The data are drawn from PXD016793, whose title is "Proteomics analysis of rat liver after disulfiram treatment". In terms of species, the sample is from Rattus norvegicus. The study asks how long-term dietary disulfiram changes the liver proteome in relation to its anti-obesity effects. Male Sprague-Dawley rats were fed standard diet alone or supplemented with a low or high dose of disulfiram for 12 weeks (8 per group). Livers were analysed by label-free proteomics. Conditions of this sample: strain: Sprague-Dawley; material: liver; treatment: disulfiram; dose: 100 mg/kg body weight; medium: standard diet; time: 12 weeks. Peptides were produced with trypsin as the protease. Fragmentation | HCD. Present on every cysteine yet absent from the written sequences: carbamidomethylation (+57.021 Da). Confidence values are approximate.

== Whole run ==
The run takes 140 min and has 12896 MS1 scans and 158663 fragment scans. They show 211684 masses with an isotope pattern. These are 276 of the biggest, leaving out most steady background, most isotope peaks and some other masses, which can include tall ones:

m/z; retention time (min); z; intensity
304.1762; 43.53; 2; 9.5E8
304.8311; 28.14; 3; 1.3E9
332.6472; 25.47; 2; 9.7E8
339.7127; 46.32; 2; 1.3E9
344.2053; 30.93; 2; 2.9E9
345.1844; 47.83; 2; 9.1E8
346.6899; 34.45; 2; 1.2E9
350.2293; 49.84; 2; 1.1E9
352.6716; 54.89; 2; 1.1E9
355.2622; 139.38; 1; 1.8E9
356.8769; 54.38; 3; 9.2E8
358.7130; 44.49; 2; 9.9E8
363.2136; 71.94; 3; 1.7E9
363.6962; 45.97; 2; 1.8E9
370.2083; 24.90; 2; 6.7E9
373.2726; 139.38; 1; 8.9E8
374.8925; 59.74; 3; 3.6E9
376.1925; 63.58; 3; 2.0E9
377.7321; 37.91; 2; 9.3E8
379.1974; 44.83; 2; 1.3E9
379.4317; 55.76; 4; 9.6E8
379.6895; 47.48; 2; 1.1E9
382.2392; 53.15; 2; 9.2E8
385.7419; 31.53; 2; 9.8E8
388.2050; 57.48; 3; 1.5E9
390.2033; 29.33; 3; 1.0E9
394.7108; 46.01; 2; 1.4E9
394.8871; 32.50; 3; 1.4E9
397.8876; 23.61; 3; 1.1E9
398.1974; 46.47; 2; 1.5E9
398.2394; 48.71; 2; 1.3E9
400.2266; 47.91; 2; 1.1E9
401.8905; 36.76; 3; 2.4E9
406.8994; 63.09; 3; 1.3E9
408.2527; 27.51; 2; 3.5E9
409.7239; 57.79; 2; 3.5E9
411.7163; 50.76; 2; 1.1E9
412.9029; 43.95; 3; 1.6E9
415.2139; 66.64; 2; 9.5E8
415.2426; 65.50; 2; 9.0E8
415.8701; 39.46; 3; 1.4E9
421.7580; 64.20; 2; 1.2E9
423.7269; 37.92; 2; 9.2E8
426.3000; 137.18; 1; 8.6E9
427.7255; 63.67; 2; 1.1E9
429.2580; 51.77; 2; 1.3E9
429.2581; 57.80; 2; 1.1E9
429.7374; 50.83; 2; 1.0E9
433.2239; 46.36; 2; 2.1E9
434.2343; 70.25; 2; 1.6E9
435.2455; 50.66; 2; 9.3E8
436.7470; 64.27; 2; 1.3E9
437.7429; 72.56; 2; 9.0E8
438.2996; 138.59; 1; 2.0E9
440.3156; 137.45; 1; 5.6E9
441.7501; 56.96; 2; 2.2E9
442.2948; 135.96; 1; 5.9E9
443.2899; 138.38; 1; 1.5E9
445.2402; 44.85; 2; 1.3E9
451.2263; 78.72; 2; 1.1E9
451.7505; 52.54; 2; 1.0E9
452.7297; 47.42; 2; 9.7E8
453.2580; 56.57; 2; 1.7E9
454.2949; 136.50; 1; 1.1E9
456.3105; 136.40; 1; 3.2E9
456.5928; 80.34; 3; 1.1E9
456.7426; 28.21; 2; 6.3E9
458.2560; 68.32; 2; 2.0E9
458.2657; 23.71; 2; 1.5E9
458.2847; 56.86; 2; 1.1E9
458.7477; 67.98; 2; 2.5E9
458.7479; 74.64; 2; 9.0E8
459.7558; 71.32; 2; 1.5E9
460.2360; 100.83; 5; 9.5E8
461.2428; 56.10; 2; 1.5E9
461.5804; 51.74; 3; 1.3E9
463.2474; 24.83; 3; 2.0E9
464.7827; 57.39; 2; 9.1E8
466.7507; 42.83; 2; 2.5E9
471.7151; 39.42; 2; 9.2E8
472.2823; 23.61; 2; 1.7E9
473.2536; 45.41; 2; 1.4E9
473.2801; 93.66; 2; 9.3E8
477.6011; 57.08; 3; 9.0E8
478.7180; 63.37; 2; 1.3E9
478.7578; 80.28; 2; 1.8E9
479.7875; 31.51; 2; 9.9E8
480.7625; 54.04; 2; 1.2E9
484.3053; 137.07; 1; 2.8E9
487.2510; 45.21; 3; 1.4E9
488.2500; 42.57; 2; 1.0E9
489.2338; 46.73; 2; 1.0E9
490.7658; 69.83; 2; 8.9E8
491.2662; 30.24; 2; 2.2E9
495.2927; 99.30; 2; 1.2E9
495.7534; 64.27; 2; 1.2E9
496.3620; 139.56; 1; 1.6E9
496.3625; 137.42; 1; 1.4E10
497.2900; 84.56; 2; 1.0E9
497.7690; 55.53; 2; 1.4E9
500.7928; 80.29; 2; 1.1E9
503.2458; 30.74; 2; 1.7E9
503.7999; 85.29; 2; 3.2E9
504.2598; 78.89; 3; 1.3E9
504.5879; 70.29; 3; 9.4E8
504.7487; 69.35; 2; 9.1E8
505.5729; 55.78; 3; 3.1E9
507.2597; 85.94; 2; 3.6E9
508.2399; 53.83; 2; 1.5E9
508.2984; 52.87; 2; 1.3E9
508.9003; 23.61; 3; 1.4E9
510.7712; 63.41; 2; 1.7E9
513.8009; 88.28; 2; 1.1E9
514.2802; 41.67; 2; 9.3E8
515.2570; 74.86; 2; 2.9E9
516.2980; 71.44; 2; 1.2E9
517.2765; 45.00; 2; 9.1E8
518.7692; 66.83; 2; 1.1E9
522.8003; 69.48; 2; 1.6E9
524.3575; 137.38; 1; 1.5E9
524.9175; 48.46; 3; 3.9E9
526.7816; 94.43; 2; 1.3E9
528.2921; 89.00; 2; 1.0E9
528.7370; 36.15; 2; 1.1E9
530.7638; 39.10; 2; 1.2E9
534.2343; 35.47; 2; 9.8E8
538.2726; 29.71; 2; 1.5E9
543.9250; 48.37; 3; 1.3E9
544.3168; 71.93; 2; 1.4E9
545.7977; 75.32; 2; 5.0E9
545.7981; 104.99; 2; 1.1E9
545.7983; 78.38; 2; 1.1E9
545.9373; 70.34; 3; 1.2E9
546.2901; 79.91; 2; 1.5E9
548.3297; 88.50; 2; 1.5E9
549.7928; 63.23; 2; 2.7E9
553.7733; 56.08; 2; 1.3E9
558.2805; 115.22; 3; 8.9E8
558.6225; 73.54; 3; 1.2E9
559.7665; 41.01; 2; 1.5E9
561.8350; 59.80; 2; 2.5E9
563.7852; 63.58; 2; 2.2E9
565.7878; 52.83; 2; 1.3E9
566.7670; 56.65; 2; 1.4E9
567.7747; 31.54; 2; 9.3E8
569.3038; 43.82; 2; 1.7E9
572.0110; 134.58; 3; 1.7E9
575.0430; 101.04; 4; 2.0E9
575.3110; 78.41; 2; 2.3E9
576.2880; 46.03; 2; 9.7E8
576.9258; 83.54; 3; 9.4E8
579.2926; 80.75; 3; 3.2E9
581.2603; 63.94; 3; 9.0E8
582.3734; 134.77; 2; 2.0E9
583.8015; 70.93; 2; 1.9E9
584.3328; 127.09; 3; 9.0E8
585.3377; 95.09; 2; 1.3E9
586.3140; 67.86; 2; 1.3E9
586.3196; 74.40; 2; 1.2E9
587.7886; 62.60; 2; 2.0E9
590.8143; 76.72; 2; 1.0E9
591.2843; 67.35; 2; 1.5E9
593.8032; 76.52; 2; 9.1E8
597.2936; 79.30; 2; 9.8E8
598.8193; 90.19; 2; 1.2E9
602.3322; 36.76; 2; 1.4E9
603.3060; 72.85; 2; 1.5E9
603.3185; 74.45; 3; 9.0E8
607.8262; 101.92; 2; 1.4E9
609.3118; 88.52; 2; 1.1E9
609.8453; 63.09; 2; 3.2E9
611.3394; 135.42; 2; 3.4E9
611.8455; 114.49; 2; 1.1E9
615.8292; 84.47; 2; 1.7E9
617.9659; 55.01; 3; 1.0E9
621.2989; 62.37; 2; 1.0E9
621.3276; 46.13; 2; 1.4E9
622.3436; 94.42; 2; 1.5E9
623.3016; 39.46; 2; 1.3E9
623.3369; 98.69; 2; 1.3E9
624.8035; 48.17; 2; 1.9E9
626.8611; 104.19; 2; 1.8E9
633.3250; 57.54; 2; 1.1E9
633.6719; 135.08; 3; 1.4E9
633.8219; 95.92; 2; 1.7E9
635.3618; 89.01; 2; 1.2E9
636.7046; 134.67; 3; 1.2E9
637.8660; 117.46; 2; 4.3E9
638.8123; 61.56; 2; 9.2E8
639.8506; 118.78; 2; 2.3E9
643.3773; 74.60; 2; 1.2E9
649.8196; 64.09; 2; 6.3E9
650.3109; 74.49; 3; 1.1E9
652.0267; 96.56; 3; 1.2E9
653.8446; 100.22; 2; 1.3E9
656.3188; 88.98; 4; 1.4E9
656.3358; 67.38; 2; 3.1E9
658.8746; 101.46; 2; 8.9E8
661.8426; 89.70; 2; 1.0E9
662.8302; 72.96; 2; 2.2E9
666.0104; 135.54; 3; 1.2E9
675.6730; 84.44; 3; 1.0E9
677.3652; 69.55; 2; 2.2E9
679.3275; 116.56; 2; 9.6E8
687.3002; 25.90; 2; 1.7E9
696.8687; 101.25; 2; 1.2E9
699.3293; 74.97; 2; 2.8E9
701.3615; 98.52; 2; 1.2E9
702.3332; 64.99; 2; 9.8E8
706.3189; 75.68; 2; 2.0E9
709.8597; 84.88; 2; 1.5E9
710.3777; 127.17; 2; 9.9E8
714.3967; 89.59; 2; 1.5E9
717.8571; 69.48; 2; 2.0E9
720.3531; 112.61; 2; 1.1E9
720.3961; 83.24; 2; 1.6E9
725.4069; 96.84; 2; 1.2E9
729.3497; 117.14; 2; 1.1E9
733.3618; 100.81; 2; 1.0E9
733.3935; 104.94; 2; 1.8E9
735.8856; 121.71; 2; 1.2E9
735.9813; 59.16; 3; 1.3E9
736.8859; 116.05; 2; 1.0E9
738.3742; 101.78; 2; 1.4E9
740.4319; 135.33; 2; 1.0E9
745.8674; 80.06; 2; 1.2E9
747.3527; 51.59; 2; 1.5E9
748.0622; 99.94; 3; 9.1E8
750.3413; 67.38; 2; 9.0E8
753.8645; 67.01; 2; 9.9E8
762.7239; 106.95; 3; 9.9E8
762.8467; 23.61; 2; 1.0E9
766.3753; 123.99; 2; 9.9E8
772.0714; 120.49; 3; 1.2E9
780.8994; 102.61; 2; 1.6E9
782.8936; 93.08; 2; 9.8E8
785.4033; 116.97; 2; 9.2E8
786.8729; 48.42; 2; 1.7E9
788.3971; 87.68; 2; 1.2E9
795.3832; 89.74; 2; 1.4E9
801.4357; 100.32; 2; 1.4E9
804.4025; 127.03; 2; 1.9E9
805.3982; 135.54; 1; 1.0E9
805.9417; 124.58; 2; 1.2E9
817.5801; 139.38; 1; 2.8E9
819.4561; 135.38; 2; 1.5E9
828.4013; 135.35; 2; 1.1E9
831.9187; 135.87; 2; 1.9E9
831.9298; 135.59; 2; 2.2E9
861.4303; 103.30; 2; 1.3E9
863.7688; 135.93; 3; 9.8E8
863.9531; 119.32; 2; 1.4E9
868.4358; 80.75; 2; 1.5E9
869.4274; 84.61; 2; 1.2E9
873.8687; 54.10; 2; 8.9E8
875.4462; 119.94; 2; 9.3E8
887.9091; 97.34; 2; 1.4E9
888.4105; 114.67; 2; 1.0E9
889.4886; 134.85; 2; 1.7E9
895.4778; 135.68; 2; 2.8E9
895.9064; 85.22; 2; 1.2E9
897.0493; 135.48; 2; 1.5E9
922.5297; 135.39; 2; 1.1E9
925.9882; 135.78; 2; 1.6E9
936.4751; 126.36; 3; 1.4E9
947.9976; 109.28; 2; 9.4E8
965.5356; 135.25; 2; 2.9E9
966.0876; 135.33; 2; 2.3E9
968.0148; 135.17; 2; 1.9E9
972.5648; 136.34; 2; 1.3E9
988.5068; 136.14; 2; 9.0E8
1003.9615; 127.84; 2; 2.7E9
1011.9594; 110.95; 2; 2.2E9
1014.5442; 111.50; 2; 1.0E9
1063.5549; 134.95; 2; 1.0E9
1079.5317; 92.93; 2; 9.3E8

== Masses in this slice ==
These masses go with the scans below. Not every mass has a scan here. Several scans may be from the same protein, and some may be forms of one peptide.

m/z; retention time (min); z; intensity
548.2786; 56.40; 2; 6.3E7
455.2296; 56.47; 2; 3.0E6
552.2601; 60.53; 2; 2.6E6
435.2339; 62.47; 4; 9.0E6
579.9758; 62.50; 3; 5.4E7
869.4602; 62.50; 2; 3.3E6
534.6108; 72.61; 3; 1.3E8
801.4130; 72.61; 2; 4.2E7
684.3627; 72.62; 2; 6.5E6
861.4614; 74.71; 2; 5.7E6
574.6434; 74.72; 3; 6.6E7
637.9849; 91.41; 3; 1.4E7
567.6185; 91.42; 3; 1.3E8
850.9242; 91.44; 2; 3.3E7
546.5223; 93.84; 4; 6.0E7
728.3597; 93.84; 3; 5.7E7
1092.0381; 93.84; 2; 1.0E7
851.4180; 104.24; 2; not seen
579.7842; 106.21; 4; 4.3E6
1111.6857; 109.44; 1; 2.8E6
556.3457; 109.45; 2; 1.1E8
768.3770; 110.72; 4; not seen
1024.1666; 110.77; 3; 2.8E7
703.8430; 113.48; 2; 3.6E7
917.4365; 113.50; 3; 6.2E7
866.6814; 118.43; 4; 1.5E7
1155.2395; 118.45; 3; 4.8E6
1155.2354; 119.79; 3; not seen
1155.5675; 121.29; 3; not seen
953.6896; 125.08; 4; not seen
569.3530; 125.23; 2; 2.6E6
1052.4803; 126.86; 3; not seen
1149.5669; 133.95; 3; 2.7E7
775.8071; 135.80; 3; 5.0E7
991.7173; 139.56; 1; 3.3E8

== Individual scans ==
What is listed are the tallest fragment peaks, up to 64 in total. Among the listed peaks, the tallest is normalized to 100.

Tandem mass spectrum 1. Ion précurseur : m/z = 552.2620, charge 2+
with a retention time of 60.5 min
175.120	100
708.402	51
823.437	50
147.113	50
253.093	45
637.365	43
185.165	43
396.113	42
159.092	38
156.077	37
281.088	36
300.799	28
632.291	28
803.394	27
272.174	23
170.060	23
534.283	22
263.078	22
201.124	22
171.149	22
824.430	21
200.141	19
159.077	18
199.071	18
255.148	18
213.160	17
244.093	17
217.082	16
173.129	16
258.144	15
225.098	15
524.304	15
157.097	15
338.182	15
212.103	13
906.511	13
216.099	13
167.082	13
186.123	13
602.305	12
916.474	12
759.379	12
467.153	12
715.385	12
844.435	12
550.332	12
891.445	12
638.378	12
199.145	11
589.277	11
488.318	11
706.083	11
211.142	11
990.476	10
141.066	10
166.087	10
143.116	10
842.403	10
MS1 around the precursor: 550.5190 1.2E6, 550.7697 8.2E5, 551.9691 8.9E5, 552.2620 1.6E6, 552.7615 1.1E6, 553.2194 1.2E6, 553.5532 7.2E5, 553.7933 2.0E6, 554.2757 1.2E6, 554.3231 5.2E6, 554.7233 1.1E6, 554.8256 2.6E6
Possible sequences: {"(+27.99)-DHDASVYLR": 0.85}
Source protein: Sarcosine dehydrogenase, mitochondrial (Sardh, Q64380)
Fragment matches: y1 at 175.120, a2 at 253.093, ASV internal at 258.144, b2-H2O at 263.078, b2 at 281.088, b3 at 396.113, b4 at 467.153, y4 at 550.332, y5 at 637.365, y6 at 708.402, y7 at 823.437

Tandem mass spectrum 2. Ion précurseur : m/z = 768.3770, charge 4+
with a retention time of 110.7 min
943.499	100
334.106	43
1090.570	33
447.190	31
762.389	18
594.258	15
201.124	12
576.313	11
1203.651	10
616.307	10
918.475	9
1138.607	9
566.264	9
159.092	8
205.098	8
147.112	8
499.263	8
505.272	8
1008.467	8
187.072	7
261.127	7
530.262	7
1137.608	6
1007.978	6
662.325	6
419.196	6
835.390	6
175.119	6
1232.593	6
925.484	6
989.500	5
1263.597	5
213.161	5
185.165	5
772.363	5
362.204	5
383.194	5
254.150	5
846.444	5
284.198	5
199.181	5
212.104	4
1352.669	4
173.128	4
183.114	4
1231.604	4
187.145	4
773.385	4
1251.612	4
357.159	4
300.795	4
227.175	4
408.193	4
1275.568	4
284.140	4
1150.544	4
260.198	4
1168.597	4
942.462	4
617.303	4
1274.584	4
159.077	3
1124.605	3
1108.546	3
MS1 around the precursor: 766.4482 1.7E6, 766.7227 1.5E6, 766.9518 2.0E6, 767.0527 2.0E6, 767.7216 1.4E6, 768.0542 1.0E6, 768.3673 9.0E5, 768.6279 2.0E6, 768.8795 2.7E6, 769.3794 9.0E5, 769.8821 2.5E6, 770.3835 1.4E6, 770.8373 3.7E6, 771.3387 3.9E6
Possible sequences: {"VTAVETQHGSIQTPCVVNCAGVWASSVGR": 0.90}
Source protein: Sarcosine dehydrogenase, mitochondrial (Sardh, Q64380)
Fragment matches: W immonium at 159.092, a2 at 173.128, y1 at 175.119, b2-H2O at 183.114, b2 at 201.124, b3-H2O at 254.150, PCV internal at 357.159, y5 at 505.272, y11-H2O^2 at 566.264, y6 at 576.313, b12-H2O^2 at 617.303, y7 at 762.389, y9 at 918.475, y10 at 989.500, b12 at 1251.612, y12 at 1263.597, b24-H2O^2 at 1274.584, b13 at 1352.669
Further peaks fit a co-eluting peptide: DAM(+15.99)LFPSFIHSQK [z=2] - y1 at 147.112, b2 at 187.072, b3 at 334.106, y3 at 362.204, b4 at 447.190, y4 at 499.263, b5 at 594.258, y7 at 846.444, y8 at 943.499, y9 at 1090.570, y10 at 1203.651

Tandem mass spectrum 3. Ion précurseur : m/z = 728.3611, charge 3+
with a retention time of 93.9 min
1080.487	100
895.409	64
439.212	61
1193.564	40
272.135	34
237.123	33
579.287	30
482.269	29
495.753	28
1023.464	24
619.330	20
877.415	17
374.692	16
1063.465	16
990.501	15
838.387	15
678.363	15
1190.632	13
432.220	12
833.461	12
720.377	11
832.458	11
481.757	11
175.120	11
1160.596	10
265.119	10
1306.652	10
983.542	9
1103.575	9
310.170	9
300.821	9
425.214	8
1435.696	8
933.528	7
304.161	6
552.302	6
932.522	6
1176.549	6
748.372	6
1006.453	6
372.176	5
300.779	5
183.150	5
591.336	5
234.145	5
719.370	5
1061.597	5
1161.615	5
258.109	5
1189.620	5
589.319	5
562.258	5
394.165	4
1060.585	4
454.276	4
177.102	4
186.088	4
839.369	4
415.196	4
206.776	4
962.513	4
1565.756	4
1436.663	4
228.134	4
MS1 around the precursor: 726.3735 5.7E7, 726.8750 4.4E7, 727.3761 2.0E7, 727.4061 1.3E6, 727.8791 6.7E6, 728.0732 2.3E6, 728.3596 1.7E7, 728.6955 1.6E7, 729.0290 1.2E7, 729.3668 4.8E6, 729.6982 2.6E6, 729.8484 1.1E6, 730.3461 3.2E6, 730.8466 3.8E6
Possible sequences: {"RDPLHEELLGQGCVFQER": 0.99}
Source protein: Sarcosine dehydrogenase, mitochondrial (Sardh, Q64380)
Fragment matches: y1 at 175.120, GQ internal at 186.088, QE internal at 258.109, b2 at 272.135, y2 at 304.161, b5^2 at 310.170, EEL internal at 372.176, b6^2 at 374.692, y3-NH3 at 415.196, y3 at 432.220, b7^2 at 439.212, a4 at 454.276, b4 at 482.269, b8^2 at 495.753, b9^2 at 552.302, y4-NH3 at 562.258, y4 at 579.287, a5 at 591.336, b5 at 619.330, y5 at 678.363, PLHEEL internal at 719.370, a6 at 720.377, b6 at 748.372, y6 at 838.387, b7 at 877.415, y7 at 895.409, b8 at 990.501, y8 at 1023.464, y9-NH3 at 1063.465, y9 at 1080.487, b9 at 1103.575, b10 at 1160.596, y10-NH3 at 1176.549, y10 at 1193.564, y11 at 1306.652, y12 at 1435.696

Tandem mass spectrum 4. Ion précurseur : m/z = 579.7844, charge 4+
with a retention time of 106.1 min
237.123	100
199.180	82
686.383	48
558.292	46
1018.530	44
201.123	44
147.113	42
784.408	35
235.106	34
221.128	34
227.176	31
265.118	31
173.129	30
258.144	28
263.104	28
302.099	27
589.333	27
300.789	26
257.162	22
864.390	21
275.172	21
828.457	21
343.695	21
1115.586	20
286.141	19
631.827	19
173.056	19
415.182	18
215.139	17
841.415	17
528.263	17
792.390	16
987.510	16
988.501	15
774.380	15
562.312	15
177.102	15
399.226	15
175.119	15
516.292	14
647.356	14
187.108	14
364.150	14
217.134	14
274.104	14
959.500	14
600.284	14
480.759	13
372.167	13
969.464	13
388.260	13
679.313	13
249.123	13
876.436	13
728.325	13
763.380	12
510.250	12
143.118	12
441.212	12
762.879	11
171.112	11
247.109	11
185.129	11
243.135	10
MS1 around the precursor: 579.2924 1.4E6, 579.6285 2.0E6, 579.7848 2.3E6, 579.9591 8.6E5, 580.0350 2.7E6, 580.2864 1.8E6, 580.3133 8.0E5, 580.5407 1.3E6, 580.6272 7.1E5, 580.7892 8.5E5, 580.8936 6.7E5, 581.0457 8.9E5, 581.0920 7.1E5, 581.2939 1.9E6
Possible sequences: {"LLGDEYTFDFPPHHCVIQK": 0.99}
Source protein: Sarcosine dehydrogenase, mitochondrial (Sardh, Q64380)
Fragment matches: y1 at 147.113, a2 at 199.180, b2 at 227.176, y2-H2O at 257.162, y2-NH3 at 258.144, y2 at 275.172, LGD internal at 286.141, GDE internal at 302.099, TFD internal at 364.150, y3 at 388.260, b4 at 399.226, LGDE internal at 415.182, b5-H2O at 510.250, b5 at 528.263, y9^2 at 558.292, y10^2 at 631.827, y5 at 647.356, y12^2 at 762.879, y12^2 iso1 at 763.380, b7-H2O at 774.380, y6 at 784.408, b7 at 792.390, y8 at 1018.530, y9 at 1115.586
Further peaks fit a co-eluting peptide: TYFSHIDVSPGSAQVK [z=3] - b2 at 265.118, y6 at 589.333, y7 at 686.383, b7 at 864.390, y10 at 987.510

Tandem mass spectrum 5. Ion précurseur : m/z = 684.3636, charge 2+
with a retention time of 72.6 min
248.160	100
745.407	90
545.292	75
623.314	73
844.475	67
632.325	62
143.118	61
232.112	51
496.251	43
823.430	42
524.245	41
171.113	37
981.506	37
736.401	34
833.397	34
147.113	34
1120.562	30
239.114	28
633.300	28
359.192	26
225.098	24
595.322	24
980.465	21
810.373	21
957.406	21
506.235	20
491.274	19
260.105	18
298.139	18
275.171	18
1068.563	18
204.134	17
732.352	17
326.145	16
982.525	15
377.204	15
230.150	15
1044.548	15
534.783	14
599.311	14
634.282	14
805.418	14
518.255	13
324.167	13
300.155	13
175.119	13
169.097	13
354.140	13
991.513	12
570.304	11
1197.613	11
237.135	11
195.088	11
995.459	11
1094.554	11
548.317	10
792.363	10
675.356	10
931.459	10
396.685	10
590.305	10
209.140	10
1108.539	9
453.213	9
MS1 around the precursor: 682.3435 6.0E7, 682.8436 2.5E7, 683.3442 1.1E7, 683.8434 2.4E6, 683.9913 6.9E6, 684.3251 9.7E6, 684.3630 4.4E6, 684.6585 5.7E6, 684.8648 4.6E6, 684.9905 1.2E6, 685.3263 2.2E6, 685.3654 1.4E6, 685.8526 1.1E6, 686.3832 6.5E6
Possible sequences: {"GIESHVLSPAETK": 0.99}
Source protein: Sarcosine dehydrogenase, mitochondrial (Sardh, Q64380)
Fragment matches: a2 at 143.118, y1 at 147.113, PA internal at 169.097, b2 at 171.113, HV-CO internal at 209.140, SH internal at 225.098, y2-H2O at 230.150, HV internal at 237.135, y2 at 248.160, PAE internal at 298.139, b3 at 300.155, SHV internal at 324.167, ESH internal at 354.140, y3-H2O at 359.192, y3 at 377.204, y9^2 at 491.274, a5 at 496.251, b5-H2O at 506.235, b5 at 524.245, y10^2 at 534.783, y5 at 545.292, y11-H2O^2 at 590.305, a6 at 595.322, y11^2 at 599.311, b6 at 623.314, y6 at 632.325, p-H2O^2 at 675.356, b7 at 736.401, y7 at 745.407, b8-H2O at 805.418, b8 at 823.430, y8 at 844.475, b10 at 991.513, y10 at 1068.563, b11 at 1120.562, y11 at 1197.613

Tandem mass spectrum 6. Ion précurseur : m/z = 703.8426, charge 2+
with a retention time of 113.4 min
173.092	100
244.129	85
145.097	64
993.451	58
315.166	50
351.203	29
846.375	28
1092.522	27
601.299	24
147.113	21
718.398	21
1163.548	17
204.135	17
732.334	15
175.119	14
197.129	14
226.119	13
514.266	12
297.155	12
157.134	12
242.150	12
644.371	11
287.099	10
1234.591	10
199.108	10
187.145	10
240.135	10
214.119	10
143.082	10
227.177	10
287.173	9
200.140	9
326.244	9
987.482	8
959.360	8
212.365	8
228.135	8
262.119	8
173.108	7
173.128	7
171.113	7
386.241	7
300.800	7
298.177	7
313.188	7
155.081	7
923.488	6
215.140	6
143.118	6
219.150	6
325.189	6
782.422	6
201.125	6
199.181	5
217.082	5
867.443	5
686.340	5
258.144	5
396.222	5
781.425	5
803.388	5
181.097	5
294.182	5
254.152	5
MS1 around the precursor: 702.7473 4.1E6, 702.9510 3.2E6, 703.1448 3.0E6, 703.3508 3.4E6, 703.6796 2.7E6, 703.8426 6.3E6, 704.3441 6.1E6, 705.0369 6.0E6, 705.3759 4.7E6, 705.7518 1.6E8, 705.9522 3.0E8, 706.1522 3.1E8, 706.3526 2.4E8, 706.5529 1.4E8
Possible sequences: {"TAAAVFNMSYFGK": 0.99}
Source protein: Sarcosine dehydrogenase, mitochondrial (Sardh, Q64380)
Fragment matches: AA internal at 143.082, AV-CO internal at 143.118, a2 at 145.097, y1 at 147.113, b2-H2O at 155.081, AV internal at 171.113, b2 at 173.092, y2 at 204.135, AAA internal at 214.119, b3-H2O at 226.119, AAV internal at 242.150, b3 at 244.129, FN internal at 262.119, a4 at 287.173, b4-H2O at 297.155, AAAV internal at 313.188, b4 at 315.166, y3 at 351.203, b5-H2O at 396.222, y4 at 514.266, y5 at 601.299, y6 at 732.334, y7 at 846.375, y8 at 993.451, y9 at 1092.522, y10 at 1163.548, y11 at 1234.591

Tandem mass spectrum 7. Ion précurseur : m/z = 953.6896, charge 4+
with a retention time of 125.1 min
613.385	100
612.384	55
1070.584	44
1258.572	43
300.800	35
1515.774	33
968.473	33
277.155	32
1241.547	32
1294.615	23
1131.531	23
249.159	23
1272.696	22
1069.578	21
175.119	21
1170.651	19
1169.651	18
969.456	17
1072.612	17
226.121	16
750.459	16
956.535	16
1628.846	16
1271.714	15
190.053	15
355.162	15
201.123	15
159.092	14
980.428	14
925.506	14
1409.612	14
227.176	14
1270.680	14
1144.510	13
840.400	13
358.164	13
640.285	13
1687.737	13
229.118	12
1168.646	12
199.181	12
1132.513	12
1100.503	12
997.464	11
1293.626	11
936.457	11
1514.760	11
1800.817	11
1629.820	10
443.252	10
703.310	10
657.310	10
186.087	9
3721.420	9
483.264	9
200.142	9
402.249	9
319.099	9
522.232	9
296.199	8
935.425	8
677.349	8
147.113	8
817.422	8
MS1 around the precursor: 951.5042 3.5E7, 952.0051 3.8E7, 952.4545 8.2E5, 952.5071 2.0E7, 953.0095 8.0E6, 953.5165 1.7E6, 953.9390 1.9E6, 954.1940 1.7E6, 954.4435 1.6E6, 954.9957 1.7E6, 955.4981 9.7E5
Possible sequences: {"QGWERPGWFNPQETAQVLDYDYYGAYGHQAHK": 0.99}
Source protein: Sarcosine dehydrogenase, mitochondrial (Sardh, Q64380)
Fragment matches: y1 at 147.113, W immonium at 159.092, b2 at 186.087, PQE internal at 355.162, y4 at 483.264, b5-NH3 at 640.285, b5 at 657.310, y6 at 677.349, y7 at 840.400, y9 at 968.473, b8-NH3 at 980.428, b8 at 997.464, y19^2 at 1100.503, y10 at 1131.531, b9 at 1144.510, b10-NH3 at 1241.547, b10 at 1258.572, y11 at 1294.615, y12 at 1409.612, y14 at 1687.737, y15 at 1800.817

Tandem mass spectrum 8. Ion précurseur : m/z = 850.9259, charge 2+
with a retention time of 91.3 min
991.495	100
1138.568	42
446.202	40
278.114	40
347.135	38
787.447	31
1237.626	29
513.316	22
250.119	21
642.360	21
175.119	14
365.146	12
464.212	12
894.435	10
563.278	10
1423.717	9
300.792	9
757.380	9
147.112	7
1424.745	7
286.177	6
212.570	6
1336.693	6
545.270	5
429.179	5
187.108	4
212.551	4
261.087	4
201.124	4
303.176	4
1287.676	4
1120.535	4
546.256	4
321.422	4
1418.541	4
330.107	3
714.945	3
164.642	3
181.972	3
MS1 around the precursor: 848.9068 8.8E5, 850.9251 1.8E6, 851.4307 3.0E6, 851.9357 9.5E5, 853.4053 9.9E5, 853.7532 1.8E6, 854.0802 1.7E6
Possible sequences: {"NYSVVFPHDEPLAGR": 0.99}
Source protein: Sarcosine dehydrogenase, mitochondrial (Sardh, Q64380)
Fragment matches: y1 at 175.119, SV internal at 187.108, a2 at 250.119, b2-NH3 at 261.087, b2 at 278.114, SVV internal at 286.177, y3 at 303.176, b3-H2O at 347.135, b3 at 365.146, b4-H2O at 446.202, b4 at 464.212, y5 at 513.316, b5-H2O at 545.270, b5-NH3 at 546.256, b5 at 563.278, y6 at 642.360, y7 at 757.380, y8 at 894.435, y9 at 991.495, y10-H2O at 1120.535, y10 at 1138.568, y11 at 1237.626, y12 at 1336.693, y13 at 1423.717

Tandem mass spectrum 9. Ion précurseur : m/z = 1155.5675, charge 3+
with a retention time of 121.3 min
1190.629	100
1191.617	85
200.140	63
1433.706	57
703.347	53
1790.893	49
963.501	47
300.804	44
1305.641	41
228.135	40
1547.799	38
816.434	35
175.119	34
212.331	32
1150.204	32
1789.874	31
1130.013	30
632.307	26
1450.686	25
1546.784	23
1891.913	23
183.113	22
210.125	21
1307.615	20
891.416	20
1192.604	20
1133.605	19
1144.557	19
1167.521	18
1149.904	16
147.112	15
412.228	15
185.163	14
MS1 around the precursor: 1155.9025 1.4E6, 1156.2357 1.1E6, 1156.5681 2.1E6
Possible sequences: {"QVVSHDLEEETGLHTGWIQN(+0.98)GGLFIASNQQR": 0.90}
Source protein: Sarcosine dehydrogenase, mitochondrial (Sardh, Q64380)
Fragment matches: y1 at 175.119, a2 at 200.140, b2-H2O at 210.125, b2 at 228.135, y5 at 632.307, y6 at 703.347, y7 at 816.434, b8-NH3 at 891.416, y8 at 963.501, y10 at 1133.605, p-NH3^3 at 1149.904, y11 at 1190.629, y12 at 1305.641, y13 at 1433.706, y14 at 1546.784, y14 iso1 at 1547.799, y16 at 1789.874

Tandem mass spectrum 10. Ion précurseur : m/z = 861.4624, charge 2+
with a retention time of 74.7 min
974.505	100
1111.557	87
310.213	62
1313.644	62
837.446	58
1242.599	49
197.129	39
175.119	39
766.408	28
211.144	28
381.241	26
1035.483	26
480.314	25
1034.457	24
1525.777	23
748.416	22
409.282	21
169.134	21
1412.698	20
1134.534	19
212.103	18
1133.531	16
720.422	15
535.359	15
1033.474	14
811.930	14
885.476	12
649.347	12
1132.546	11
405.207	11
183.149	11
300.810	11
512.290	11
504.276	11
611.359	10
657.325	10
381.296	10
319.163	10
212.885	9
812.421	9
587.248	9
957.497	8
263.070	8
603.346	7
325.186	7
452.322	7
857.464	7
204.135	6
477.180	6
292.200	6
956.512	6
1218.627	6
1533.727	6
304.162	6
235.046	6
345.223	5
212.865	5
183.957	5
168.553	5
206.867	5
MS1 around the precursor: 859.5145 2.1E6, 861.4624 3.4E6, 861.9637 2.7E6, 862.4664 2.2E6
Possible sequences: {"VPLVAMHHAYVVTER": 0.99}
Source protein: Sarcosine dehydrogenase, mitochondrial (Sardh, Q64380)
Fragment matches: a2 at 169.134, y1 at 175.119, PL-CO internal at 183.149, b2 at 197.129, PL internal at 211.144, b3-H2O at 292.200, y2 at 304.162, b3 at 310.213, y3 at 405.207, b4 at 409.282, a5 at 452.322, b5 at 480.314, y4 at 504.276, PLVAM internal at 512.290, y5 at 603.346, b6 at 611.359, PLVAMH internal at 649.347, y11^2 at 657.325, a7 at 720.422, b7 at 748.416, y6 at 766.408, y14^2 at 811.930, y7 at 837.446, b8 at 885.476, b9 at 956.512, y8 at 974.505, y9 at 1111.557, b11 at 1218.627, y10 at 1242.599, y11 at 1313.644, y12 at 1412.698, y13 at 1525.777

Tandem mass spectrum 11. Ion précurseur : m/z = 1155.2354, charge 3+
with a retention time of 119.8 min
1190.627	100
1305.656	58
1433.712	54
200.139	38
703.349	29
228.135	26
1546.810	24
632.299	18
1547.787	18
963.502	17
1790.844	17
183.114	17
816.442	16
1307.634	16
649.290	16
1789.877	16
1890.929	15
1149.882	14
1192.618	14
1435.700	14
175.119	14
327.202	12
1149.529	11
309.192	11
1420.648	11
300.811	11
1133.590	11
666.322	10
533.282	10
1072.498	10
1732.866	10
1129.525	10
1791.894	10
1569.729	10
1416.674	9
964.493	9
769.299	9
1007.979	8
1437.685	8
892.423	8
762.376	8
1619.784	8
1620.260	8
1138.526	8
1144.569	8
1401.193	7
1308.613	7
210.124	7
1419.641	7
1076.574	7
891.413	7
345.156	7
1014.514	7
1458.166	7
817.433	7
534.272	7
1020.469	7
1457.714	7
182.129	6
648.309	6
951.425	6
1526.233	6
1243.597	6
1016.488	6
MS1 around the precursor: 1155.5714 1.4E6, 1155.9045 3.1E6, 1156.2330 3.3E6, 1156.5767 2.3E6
Compared with scan 9, the neutral mass is about 1.00 Da lighter. Shared peaks include scan 9's b2, y1, y5, y6, y7, y8, y10 and y11.
Possible sequences: {"QVVSHDLEEETGLHTGWIQNGGLFIASNQQR": 0.90}
Source protein: Sarcosine dehydrogenase, mitochondrial (Sardh, Q64380)
Fragment matches: y1 at 175.119, a2 at 200.139, b2-H2O at 210.124, b2 at 228.135, b3-H2O at 309.192, b3 at 327.202, TGW internal at 345.156, b5-H2O at 533.282, b5-NH3 at 534.272, y5 at 632.299, b6-H2O at 648.309, b6-NH3 at 649.290, b6 at 666.322, y6 at 703.349, b7-NH3 at 762.376, y7 at 816.442, b8-NH3 at 891.413, b17-NH3^2 at 951.425, y8 at 963.502, b18-NH3^2 at 1007.979, b18^2 at 1016.488, b9-NH3 at 1020.469, y9 at 1076.574, y10 at 1133.590, y11 at 1190.627, b26^2 at 1416.674, b13-NH3 at 1420.648, b13 at 1437.685

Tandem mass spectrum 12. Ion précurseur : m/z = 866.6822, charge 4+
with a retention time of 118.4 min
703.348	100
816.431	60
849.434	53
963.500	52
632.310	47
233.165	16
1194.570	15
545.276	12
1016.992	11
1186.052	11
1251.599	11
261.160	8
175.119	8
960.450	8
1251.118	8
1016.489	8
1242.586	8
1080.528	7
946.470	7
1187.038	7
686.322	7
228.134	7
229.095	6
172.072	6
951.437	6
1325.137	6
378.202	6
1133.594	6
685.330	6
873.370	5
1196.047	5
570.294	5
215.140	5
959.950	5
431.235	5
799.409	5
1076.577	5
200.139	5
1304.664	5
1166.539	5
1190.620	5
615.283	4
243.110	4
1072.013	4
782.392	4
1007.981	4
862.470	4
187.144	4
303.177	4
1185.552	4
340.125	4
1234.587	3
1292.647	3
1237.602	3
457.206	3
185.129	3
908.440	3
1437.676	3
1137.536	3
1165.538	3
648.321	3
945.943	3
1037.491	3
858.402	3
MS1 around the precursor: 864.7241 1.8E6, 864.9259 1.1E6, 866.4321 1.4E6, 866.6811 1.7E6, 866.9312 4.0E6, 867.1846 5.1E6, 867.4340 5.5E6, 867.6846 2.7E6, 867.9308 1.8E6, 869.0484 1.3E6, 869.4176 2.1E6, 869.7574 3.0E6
The same neutral mass as scan 11, at another charge. The peaks in common include scan 11's y1, y5, y6, y7, y8, y9, y10 and y11.
Possible sequences: {"QVVSHDLEEETGLHTGWIQNGGLFIASNQQR": 0.99}
Source protein: Sarcosine dehydrogenase, mitochondrial (Sardh, Q64380)
Fragment matches: NG internal at 172.072, y1 at 175.119, IA internal at 185.129, a2 at 200.139, b2 at 228.134, NGG internal at 229.095, LF-CO internal at 233.165, QN internal at 243.110, LF internal at 261.160, y2 at 303.177, SHD internal at 340.125, y3 at 431.235, y4 at 545.276, y5-NH3 at 615.283, y5 at 632.310, b6-H2O at 648.321, y6-H2O at 685.330, y6-NH3 at 686.322, y6 at 703.348, y7-NH3 at 799.409, y7 at 816.431, b16-NH3^2 at 858.402, b8 at 908.440, y8-NH3 at 946.470, b17-NH3^2 at 951.437, b17^2 at 959.950, b17^2 iso1 at 960.450, y8 at 963.500, b18-NH3^2 at 1007.981, b18^2 at 1016.489, b18^2 iso1 at 1016.992, b9 at 1037.491, b19-NH3^2 at 1072.013, y9 at 1076.577, b19^2 at 1080.528, y10 at 1133.594, b20^2 at 1137.536, b10 at 1166.539, b22-H2O^2 at 1185.552, b22-NH3^2 at 1186.052, y11 at 1190.620, b22^2 at 1194.570, b23-NH3^2 at 1242.586, b23^2 at 1251.118, y12 at 1304.664, b13 at 1437.676

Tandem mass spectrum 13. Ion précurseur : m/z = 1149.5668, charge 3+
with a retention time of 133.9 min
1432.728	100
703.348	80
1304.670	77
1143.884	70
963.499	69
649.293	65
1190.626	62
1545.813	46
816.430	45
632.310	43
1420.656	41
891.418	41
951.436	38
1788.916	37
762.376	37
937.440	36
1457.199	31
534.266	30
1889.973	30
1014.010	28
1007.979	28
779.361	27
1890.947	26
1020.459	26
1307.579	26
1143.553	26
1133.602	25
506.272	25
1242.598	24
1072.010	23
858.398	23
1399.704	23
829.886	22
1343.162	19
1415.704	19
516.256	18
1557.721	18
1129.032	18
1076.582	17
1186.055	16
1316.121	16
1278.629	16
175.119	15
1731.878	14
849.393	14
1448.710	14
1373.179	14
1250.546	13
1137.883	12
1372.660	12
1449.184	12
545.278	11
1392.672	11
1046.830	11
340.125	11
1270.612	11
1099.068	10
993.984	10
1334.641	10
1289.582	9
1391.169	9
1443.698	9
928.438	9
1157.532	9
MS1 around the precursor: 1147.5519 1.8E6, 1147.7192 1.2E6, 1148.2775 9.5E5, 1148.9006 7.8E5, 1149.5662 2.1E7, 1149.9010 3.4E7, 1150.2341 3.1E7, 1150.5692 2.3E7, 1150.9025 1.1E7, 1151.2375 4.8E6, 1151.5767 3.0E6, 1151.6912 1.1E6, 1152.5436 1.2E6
Compared with scan 11, this peptide measures about 17.01 Da lighter. Shared peaks include scan 11's y1, y5, y6, y7, y8, y9, y10 and y11. Shifted by that mass, divided by the ion's charge: that scan's b13 to 1420.656, b18^2 to 1007.979.
Possible sequences: {"(-17.03)-QVVSHDLEEETGLHTGWIQNGGLFIASNQQR": 0.99}
Source protein: Sarcosine dehydrogenase, mitochondrial (Sardh, Q64380)
Fragment matches: y1 at 175.119, SHD internal at 340.125, a5 at 506.272, b5-H2O at 516.256, b5 at 534.266, y4 at 545.278, y5 at 632.310, b6 at 649.293, y6 at 703.348, b7 at 762.376, b14^2 at 779.361, y7 at 816.430, b15^2 at 829.886, b16-H2O^2 at 849.393, b16^2 at 858.398, b8 at 891.418, b17^2 at 951.436, y8 at 963.499, b18^2 at 1007.979, y18^2 at 1014.010, b9 at 1020.459, b19^2 at 1072.010, y9 at 1076.582, y20^2 at 1099.068, b20^2 at 1129.032, y10 at 1133.602, p-H2O^3 at 1143.553, p-NH3^3 at 1143.884, b21^2 at 1157.532, b22^2 at 1186.055, y11 at 1190.626, b23^2 at 1242.598, b11 at 1250.546, y23^2 at 1278.629, y12 at 1304.670, b12 at 1307.579, b24^2 at 1316.121, y24-NH3^2 at 1334.641, y24^2 at 1343.162, b25^2 at 1372.660, y25-NH3^2 at 1391.169, y25^2 at 1399.704, y13-NH3 at 1415.704, b13 at 1420.656, y13 at 1432.728, y26-NH3^2 at 1448.710, y26^2 at 1457.199, y14 at 1545.813, b14 at 1557.721, y15 at 1731.878, y16 at 1788.916, y17 at 1889.973

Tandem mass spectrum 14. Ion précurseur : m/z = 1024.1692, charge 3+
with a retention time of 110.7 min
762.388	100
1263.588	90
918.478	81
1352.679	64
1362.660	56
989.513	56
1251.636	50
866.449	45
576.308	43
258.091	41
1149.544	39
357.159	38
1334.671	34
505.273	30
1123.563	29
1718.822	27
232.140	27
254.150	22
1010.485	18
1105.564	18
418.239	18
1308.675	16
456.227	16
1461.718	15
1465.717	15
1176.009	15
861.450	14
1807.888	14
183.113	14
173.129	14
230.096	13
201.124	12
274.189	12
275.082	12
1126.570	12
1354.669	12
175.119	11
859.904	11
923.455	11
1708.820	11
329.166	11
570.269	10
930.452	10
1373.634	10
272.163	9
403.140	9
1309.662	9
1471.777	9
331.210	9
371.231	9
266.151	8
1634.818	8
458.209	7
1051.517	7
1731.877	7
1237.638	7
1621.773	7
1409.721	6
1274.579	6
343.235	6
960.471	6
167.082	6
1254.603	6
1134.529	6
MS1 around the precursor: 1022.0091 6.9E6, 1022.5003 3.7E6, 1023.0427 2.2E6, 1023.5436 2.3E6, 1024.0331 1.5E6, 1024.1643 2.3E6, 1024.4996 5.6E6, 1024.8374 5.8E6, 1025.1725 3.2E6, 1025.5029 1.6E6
The same neutral mass as scan 2, in a different charge state and at about the same time. Shared peaks include scan 2's b13, y1, y5, y6, y7, y9, y10 and y12.
Possible sequences: {"VTAVETQHGSIQTPCVVNCAGVWASSVGR": 0.99}
Source protein: Sarcosine dehydrogenase, mitochondrial (Sardh, Q64380)
Fragment matches: a2 at 173.129, y1 at 175.119, b2-H2O at 183.113, b2 at 201.124, PC-CO internal at 230.096, y2 at 232.140, b3-H2O at 254.150, PC internal at 258.091, b3 at 272.163, NC internal at 275.082, y3 at 331.210, a4 at 343.235, PCV internal at 357.159, b4 at 371.231, NCAG internal at 403.140, y4 at 418.239, PCVV internal at 456.227, TPCV internal at 458.209, y5 at 505.273, PCVVN internal at 570.269, y6 at 576.308, y7 at 762.388, y16^2 at 859.904, y8 at 861.450, b8 at 866.449, y9 at 918.478, b9 at 923.455, y10 at 989.513, b10 at 1010.485, b11-H2O at 1105.564, b11 at 1123.563, y11 at 1149.544, b12 at 1251.636, y12 at 1263.588, b13-H2O at 1334.671, b13 at 1352.679, y13 at 1362.660, y14 at 1461.718, y15 at 1621.773, b16 at 1708.820, y16 at 1718.822, b17 at 1807.888

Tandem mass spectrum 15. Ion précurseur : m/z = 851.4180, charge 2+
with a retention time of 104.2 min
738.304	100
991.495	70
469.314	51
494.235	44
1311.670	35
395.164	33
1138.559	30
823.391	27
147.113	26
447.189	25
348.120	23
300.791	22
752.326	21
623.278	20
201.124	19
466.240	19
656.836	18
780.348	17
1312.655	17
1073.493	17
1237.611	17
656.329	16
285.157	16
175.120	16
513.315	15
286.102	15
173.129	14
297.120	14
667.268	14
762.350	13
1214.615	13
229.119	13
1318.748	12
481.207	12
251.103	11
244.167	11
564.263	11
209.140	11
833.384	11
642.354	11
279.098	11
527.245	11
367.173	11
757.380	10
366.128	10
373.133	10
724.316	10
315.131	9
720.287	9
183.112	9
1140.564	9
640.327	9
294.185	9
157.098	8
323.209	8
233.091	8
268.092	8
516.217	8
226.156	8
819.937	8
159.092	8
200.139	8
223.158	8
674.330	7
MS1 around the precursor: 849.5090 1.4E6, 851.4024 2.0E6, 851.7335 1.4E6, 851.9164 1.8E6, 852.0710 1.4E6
Against scan 8, the neutral mass is about 0.98 Da heavier. Shared peaks include scan 8's y1, y5, y6, y7, y9, y10 and y11. Shifted by that mass: that scan's b2 to 279.098, b3 to 366.128, b5 to 564.263.
Possible sequences: {"N(+0.98)YSVVFPHDEPLAGR": 0.98}
Source protein: Sarcosine dehydrogenase, mitochondrial (Sardh, Q64380)
Fragment matches: y1 at 175.120, a2 at 251.103, b2 at 279.098, b3-H2O at 348.120, b3 at 366.128, b4-H2O at 447.189, y5 at 513.315, b5 at 564.263, y6 at 642.354, y7 at 757.380, y9 at 991.495, y10 at 1138.559, y11 at 1237.611

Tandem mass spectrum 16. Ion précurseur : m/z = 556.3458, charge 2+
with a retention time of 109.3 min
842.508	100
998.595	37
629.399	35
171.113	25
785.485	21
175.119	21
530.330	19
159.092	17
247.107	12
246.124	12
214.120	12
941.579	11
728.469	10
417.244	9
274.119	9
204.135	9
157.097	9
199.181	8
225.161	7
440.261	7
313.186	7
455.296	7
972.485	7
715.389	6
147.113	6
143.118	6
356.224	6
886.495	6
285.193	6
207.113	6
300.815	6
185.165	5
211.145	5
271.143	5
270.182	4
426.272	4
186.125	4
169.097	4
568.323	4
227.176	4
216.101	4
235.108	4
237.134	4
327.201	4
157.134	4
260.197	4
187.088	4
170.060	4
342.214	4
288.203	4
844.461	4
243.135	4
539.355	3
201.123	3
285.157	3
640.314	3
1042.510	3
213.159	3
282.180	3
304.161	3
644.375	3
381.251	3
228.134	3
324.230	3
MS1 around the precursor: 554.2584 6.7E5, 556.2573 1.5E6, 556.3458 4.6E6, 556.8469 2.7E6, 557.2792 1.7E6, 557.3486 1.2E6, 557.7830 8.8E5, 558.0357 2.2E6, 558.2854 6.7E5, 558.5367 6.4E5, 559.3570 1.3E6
Possible sequences: {"LGVGGVVLLER": 0.99}
Source protein: Sarcosine dehydrogenase, mitochondrial (Sardh, Q64380)
Fragment matches: a2 at 143.118, GV internal at 157.097, b2 at 171.113, y1 at 175.119, VL-CO internal at 185.165, LL-CO internal at 199.181, VL internal at 213.159, GVG internal at 214.120, LL internal at 227.176, LE internal at 243.135, b3 at 270.182, y2 at 304.161, VGGV internal at 313.186, b4 at 327.201, y6-NH3^2 at 356.224, y3 at 417.244, y4 at 530.330, y5 at 629.399, y6 at 728.469, y7 at 785.485, y8 at 842.508, y9 at 941.579, y10 at 998.595

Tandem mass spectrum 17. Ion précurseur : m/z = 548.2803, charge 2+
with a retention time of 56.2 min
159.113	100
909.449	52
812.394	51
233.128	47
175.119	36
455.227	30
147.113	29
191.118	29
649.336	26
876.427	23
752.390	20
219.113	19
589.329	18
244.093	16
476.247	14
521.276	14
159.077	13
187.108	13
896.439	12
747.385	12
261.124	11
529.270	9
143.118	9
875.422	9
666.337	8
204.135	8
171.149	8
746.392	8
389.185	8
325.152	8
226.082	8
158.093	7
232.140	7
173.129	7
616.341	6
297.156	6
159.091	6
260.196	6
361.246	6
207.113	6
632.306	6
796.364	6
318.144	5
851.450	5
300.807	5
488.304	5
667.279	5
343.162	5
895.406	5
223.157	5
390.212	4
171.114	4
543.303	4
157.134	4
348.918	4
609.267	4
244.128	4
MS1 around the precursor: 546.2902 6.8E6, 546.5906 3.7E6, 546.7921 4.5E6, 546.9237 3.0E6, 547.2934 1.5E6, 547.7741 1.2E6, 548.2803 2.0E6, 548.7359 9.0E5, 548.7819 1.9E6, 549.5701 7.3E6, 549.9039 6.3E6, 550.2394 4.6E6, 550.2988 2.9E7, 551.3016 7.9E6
Possible sequences: {"SVPYQCTLK": 0.99}
Source protein: Sarcosine dehydrogenase, mitochondrial (Sardh, Q64380)
Fragment matches: y1 at 147.113, a2 at 159.113, b2 at 187.108, PY-CO internal at 233.128, y2 at 260.196, PY internal at 261.124, y3 at 361.246, PYQ internal at 389.185, y7^2 at 455.227, y4 at 521.276, y5-NH3 at 632.306, y5 at 649.336, y6 at 812.394, y7 at 909.449

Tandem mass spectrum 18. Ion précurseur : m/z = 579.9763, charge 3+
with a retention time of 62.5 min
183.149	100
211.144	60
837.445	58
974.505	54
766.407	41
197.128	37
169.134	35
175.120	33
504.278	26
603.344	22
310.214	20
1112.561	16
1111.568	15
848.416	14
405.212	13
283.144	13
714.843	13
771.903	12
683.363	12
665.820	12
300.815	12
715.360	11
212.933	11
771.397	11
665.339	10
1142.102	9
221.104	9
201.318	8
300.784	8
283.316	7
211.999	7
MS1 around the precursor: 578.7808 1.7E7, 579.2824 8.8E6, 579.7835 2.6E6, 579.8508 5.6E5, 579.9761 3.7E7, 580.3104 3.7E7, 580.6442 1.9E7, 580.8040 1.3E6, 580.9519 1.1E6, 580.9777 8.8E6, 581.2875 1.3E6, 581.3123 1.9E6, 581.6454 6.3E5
Compared with scan 10, this peptide measures about 16.00 Da heavier. Shared peaks include scan 10's y1, y3, y4, y5, y6, y7, y8 and y9.
Possible sequences: {"VPLVAM(+15.99)HHAYVVTER": 0.99}
Source protein: Sarcosine dehydrogenase, mitochondrial (Sardh, Q64380)
Fragment matches: a2 at 169.134, y1 at 175.120, PL-CO internal at 183.149, b2 at 197.128, PL internal at 211.144, b3 at 310.214, y3 at 405.212, y4 at 504.278, y5 at 603.344, PLVAM(+15.99)H internal at 665.339, y12^2 at 714.843, y6 at 766.407, y13^2 at 771.397, y13^2 iso1 at 771.903, y7 at 837.445, y8 at 974.505, y9 at 1111.568

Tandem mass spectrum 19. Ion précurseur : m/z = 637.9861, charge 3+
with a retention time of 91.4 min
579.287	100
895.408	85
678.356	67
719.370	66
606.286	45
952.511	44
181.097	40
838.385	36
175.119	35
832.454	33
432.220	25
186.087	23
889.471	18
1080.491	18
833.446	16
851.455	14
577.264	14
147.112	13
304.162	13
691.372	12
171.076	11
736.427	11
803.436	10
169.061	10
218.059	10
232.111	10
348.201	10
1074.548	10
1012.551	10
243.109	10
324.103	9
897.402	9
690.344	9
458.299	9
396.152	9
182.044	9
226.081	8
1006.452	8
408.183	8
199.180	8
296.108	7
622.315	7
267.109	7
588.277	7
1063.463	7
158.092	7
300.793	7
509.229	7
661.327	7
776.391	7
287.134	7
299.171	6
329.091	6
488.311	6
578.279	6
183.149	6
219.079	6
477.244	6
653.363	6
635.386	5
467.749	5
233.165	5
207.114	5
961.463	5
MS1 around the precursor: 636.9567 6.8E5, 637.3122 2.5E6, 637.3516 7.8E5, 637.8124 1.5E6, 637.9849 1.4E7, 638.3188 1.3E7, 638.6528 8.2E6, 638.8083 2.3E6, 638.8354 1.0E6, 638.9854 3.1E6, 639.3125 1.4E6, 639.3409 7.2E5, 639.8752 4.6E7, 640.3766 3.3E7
Compared with scan 3, this peptide measures about 271.13 Da lighter. The peaks in common include scan 3's y1, y2, y3, y4, y5, y6, y7 and y9. Shifted by that mass: scan 3's b5 to 348.201 (b3 here), b6 to 477.244 (b4 here), b7 to 606.286 (b5 here), b8 to 719.370 (b6 here), b9 to 832.454 (b7 here).
Possible sequences: {"PLHEELLGQGCVFQER": 0.99}
Source protein: Sarcosine dehydrogenase, mitochondrial (Sardh, Q64380)
Fragment matches: y1-NH3 at 158.092, y1 at 175.119, a2 at 183.149, GQ internal at 186.087, GC internal at 218.059, GQG internal at 243.109, HE internal at 267.109, y2-NH3 at 287.134, LGQ internal at 299.171, y2 at 304.162, b3 at 348.201, HEE internal at 396.152, y3 at 432.220, b4 at 477.244, y4 at 579.287, b5-H2O at 588.277, b5 at 606.286, y5-NH3 at 661.327, y5 at 678.356, a6 at 691.372, b6 at 719.370, b7 at 832.454, y6 at 838.385, b8 at 889.471, y7 at 895.408, y9-NH3 at 1063.463, b10 at 1074.548, y9 at 1080.491

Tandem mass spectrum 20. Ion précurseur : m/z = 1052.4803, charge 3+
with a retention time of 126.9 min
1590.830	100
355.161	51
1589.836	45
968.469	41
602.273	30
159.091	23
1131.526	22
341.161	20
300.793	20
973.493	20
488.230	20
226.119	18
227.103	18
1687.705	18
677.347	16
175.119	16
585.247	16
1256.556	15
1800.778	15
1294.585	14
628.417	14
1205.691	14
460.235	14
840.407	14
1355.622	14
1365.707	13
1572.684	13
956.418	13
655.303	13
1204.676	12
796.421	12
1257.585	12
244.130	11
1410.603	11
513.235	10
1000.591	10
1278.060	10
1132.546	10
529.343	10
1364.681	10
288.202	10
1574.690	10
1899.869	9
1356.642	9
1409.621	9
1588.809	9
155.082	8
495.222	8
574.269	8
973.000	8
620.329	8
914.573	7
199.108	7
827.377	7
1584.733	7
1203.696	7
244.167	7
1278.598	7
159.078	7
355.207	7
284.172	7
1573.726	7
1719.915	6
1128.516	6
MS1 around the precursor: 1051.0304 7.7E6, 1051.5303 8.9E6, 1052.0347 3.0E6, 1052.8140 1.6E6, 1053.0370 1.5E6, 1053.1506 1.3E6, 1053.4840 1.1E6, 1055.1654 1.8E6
Relative to scan 7, the neutral mass is about 656.31 Da lighter. Shared peaks include that scan's y6, y7, y9, y10, y12, y14 and y15. Shifted by that mass: scan 7's b8 to 341.161 (b3 here), b10 to 602.273 (b5 here).
Possible sequences: {"PGWFNPQETAQVLDYDYYGAYGHQAHK": 0.99}
Source protein: Sarcosine dehydrogenase, mitochondrial (Sardh, Q64380)
Fragment matches: b2 at 155.082, W immonium at 159.091, y2 at 284.172, b3 at 341.161, PQE internal at 355.161, y3 at 355.207, a4 at 460.235, b4 at 488.230, b5-NH3 at 585.247, b5 at 602.273, y5 at 620.329, PQETAQ internal at 655.303, y6 at 677.347, b7 at 827.377, y7 at 840.407, b8 at 956.418, y9 at 968.469, b10 at 1128.516, y10 at 1131.526, b11 at 1256.556, y11 at 1294.585, b12 at 1355.622, y12 at 1409.621, y13 at 1572.684, y14 at 1687.705, y15 at 1800.778, y16 at 1899.869

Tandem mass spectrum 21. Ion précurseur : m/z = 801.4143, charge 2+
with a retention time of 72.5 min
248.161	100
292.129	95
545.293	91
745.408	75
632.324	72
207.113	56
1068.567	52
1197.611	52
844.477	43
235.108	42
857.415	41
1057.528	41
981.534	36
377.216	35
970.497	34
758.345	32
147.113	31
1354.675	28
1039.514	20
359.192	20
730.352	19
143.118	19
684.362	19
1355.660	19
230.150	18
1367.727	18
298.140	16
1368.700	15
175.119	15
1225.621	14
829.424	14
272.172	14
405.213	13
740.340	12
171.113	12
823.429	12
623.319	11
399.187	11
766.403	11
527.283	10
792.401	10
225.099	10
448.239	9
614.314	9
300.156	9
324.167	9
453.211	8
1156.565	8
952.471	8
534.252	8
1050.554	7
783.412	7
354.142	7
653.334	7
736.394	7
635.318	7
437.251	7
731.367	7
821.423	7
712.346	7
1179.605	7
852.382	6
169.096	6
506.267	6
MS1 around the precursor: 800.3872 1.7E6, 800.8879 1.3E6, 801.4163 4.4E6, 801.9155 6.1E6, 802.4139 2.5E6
Compared with scan 5, this peptide measures about 234.10 Da heavier. The two peak together, so the shorter may have broken off the longer in the ion source. Recurring here: that scan's y1, y2, y5, y6, y7, y8, y10 and y11. Shifted by that mass: that scan's b2 to 405.213 (b4 here), b3 to 534.252 (b5 here), b5 to 758.345 (b7 here), b6 to 857.415 (b8 here), b7 to 970.497 (b9 here).
Possible sequences: {"AYGIESHVLSPAETK": 0.99}
Source protein: Sarcosine dehydrogenase, mitochondrial (Sardh, Q64380)
Fragment matches: GI-CO internal at 143.118, y1 at 147.113, PA internal at 169.096, GI internal at 171.113, a2 at 207.113, SH internal at 225.099, y2-H2O at 230.150, b2 at 235.108, y2 at 248.161, b3 at 292.129, PAE internal at 298.140, GIE internal at 300.156, SHV internal at 324.167, ESH internal at 354.142, y3-H2O at 359.192, a4 at 377.216, PAET internal at 399.187, b4 at 405.213, SHVL internal at 437.251, y4 at 448.239, ESHV internal at 453.211, y5-H2O at 527.283, b5 at 534.252, y5 at 545.293, y6-H2O at 614.314, y6 at 632.324, y13^2 at 684.362, a7 at 730.352, b7-H2O at 740.340, y7 at 745.408, b7 at 758.345, p-H2O^2 at 792.401, a8 at 829.424, y8 at 844.477, b8 at 857.415, b9 at 970.497, y9 at 981.534, b10-H2O at 1039.514, y10-H2O at 1050.554, b10 at 1057.528, y10 at 1068.567, y11-H2O at 1179.605, y11 at 1197.611, b12 at 1225.621, y13 at 1367.727

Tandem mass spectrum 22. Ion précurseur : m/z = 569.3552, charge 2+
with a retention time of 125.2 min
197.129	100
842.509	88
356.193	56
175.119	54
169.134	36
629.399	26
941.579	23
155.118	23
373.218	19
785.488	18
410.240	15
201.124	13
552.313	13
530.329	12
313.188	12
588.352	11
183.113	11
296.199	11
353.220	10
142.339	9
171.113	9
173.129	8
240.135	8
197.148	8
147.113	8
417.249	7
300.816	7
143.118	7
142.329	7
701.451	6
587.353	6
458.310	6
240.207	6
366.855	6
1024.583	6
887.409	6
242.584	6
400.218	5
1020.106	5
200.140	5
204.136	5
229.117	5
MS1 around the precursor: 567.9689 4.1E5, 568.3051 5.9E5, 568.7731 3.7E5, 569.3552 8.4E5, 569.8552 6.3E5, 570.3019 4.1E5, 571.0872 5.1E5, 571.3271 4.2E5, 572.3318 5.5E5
Compared with scan 16, this peptide measures about 26.02 Da heavier. Shared peaks include that scan's y1, y3, y4, y5, y7, y8 and y9. Shifted by that mass: that scan's b2 to 197.129, b3 to 296.199, b4 to 353.220.
Possible sequences: {"(+26.02)-LGVGGVVLLER": 0.90}
Source protein: Sarcosine dehydrogenase, mitochondrial (Sardh, Q64380)
Fragment matches: a2 at 169.134, y1 at 175.119, b2 at 197.129, b3 at 296.199, VGGV internal at 313.188, b4 at 353.220, y3-NH3 at 400.218, b5 at 410.240, y3 at 417.249, y4 at 530.329, y5 at 629.399, y7 at 785.488, y8 at 842.509, y9 at 941.579

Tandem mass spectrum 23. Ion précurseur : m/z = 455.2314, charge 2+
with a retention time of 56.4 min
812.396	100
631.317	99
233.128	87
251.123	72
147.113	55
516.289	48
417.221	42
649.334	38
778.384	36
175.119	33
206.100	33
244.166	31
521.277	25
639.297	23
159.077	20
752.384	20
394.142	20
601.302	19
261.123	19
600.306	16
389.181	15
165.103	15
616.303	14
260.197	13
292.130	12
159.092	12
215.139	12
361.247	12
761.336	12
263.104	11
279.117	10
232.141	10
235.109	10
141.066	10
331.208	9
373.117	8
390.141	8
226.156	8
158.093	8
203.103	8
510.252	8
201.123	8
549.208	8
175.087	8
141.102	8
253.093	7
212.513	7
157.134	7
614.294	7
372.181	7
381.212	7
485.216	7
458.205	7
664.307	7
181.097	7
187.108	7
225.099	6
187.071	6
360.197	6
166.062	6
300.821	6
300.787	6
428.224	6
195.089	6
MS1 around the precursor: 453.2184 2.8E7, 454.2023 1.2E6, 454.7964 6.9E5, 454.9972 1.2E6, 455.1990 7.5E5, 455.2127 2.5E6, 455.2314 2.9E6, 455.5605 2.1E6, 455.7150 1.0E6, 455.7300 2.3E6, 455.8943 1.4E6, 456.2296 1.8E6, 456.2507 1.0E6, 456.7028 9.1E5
Relative to scan 17, this peptide measures about 186.10 Da lighter. Shared peaks include scan 17's y1, y2, y3, y4, y5 and y6.
Possible sequences: {"PYQCTLK": 0.99}
Source protein: Sarcosine dehydrogenase, mitochondrial (Sardh, Q64380)
Fragment matches: y1 at 147.113, a2 at 233.128, y2 at 260.197, b2 at 261.123, y3 at 361.247, b3 at 389.181, y4 at 521.277, b4 at 549.208, y5-H2O at 631.317, y5 at 649.334, y6 at 812.396

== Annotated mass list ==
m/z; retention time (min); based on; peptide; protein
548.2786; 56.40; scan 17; SVPYQCTLK; Sardh
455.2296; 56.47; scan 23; PYQCTLK; Sardh
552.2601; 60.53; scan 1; (+27.99)-DHDASVYLR; Sardh
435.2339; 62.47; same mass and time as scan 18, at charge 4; VPLVAM(+15.99)HHAYVVTER; Sardh
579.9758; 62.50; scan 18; VPLVAM(+15.99)HHAYVVTER; Sardh
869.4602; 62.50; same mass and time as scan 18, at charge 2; VPLVAM(+15.99)HHAYVVTER; Sardh
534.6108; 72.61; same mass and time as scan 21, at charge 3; AYGIESHVLSPAETK; Sardh
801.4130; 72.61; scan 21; AYGIESHVLSPAETK; Sardh
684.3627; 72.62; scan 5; GIESHVLSPAETK; Sardh
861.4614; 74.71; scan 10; VPLVAMHHAYVVTER; Sardh
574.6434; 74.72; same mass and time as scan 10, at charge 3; VPLVAMHHAYVVTER; Sardh
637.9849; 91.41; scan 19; PLHEELLGQGCVFQER; Sardh
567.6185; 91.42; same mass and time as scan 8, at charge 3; NYSVVFPHDEPLAGR; Sardh
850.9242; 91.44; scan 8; NYSVVFPHDEPLAGR; Sardh
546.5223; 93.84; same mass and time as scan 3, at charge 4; RDPLHEELLGQGCVFQER; Sardh
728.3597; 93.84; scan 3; RDPLHEELLGQGCVFQER; Sardh
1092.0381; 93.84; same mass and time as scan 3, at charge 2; RDPLHEELLGQGCVFQER; Sardh
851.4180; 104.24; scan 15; N(+0.98)YSVVFPHDEPLAGR; Sardh
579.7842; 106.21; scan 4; LLGDEYTFDFPPHHCVIQK; Sardh
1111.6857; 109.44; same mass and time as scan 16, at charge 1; LGVGGVVLLER; Sardh
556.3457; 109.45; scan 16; LGVGGVVLLER; Sardh
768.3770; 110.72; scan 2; VTAVETQHGSIQTPCVVNCAGVWASSVGR; Sardh
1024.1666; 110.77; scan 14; VTAVETQHGSIQTPCVVNCAGVWASSVGR; Sardh
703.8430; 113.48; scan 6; TAAAVFNMSYFGK; Sardh
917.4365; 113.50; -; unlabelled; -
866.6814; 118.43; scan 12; QVVSHDLEEETGLHTGWIQNGGLFIASNQQR; Sardh
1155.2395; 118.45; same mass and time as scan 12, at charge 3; QVVSHDLEEETGLHTGWIQNGGLFIASNQQR; Sardh
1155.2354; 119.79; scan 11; QVVSHDLEEETGLHTGWIQNGGLFIASNQQR; Sardh
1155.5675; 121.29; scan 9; QVVSHDLEEETGLHTGWIQN(+0.98)GGLFIASNQQR; Sardh
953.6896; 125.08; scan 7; QGWERPGWFNPQETAQVLDYDYYGAYGHQAHK; Sardh
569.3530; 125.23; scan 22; (+26.02)-LGVGGVVLLER; Sardh
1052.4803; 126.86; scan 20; PGWFNPQETAQVLDYDYYGAYGHQAHK; Sardh
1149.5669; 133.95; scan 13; (-17.03)-QVVSHDLEEETGLHTGWIQNGGLFIASNQQR; Sardh
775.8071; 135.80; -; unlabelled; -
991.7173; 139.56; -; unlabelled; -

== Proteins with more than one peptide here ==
- Scans 1, 2, 3, 4, 5, 6, 7, 8, 9, 10, 11, 12, 13, 14, 15, 16, 17, 18, 19, 20, 21, 22 and 23: 16 peptides of Sarcosine dehydrogenase, mitochondrial (Sardh, Q64380). These scans cover residues 39-47, 89-99, 132-162, 175-189, 253-281, 287-301, 313-321, 468-482, 486-535, 542-560 and 567-579 of its 919 residues.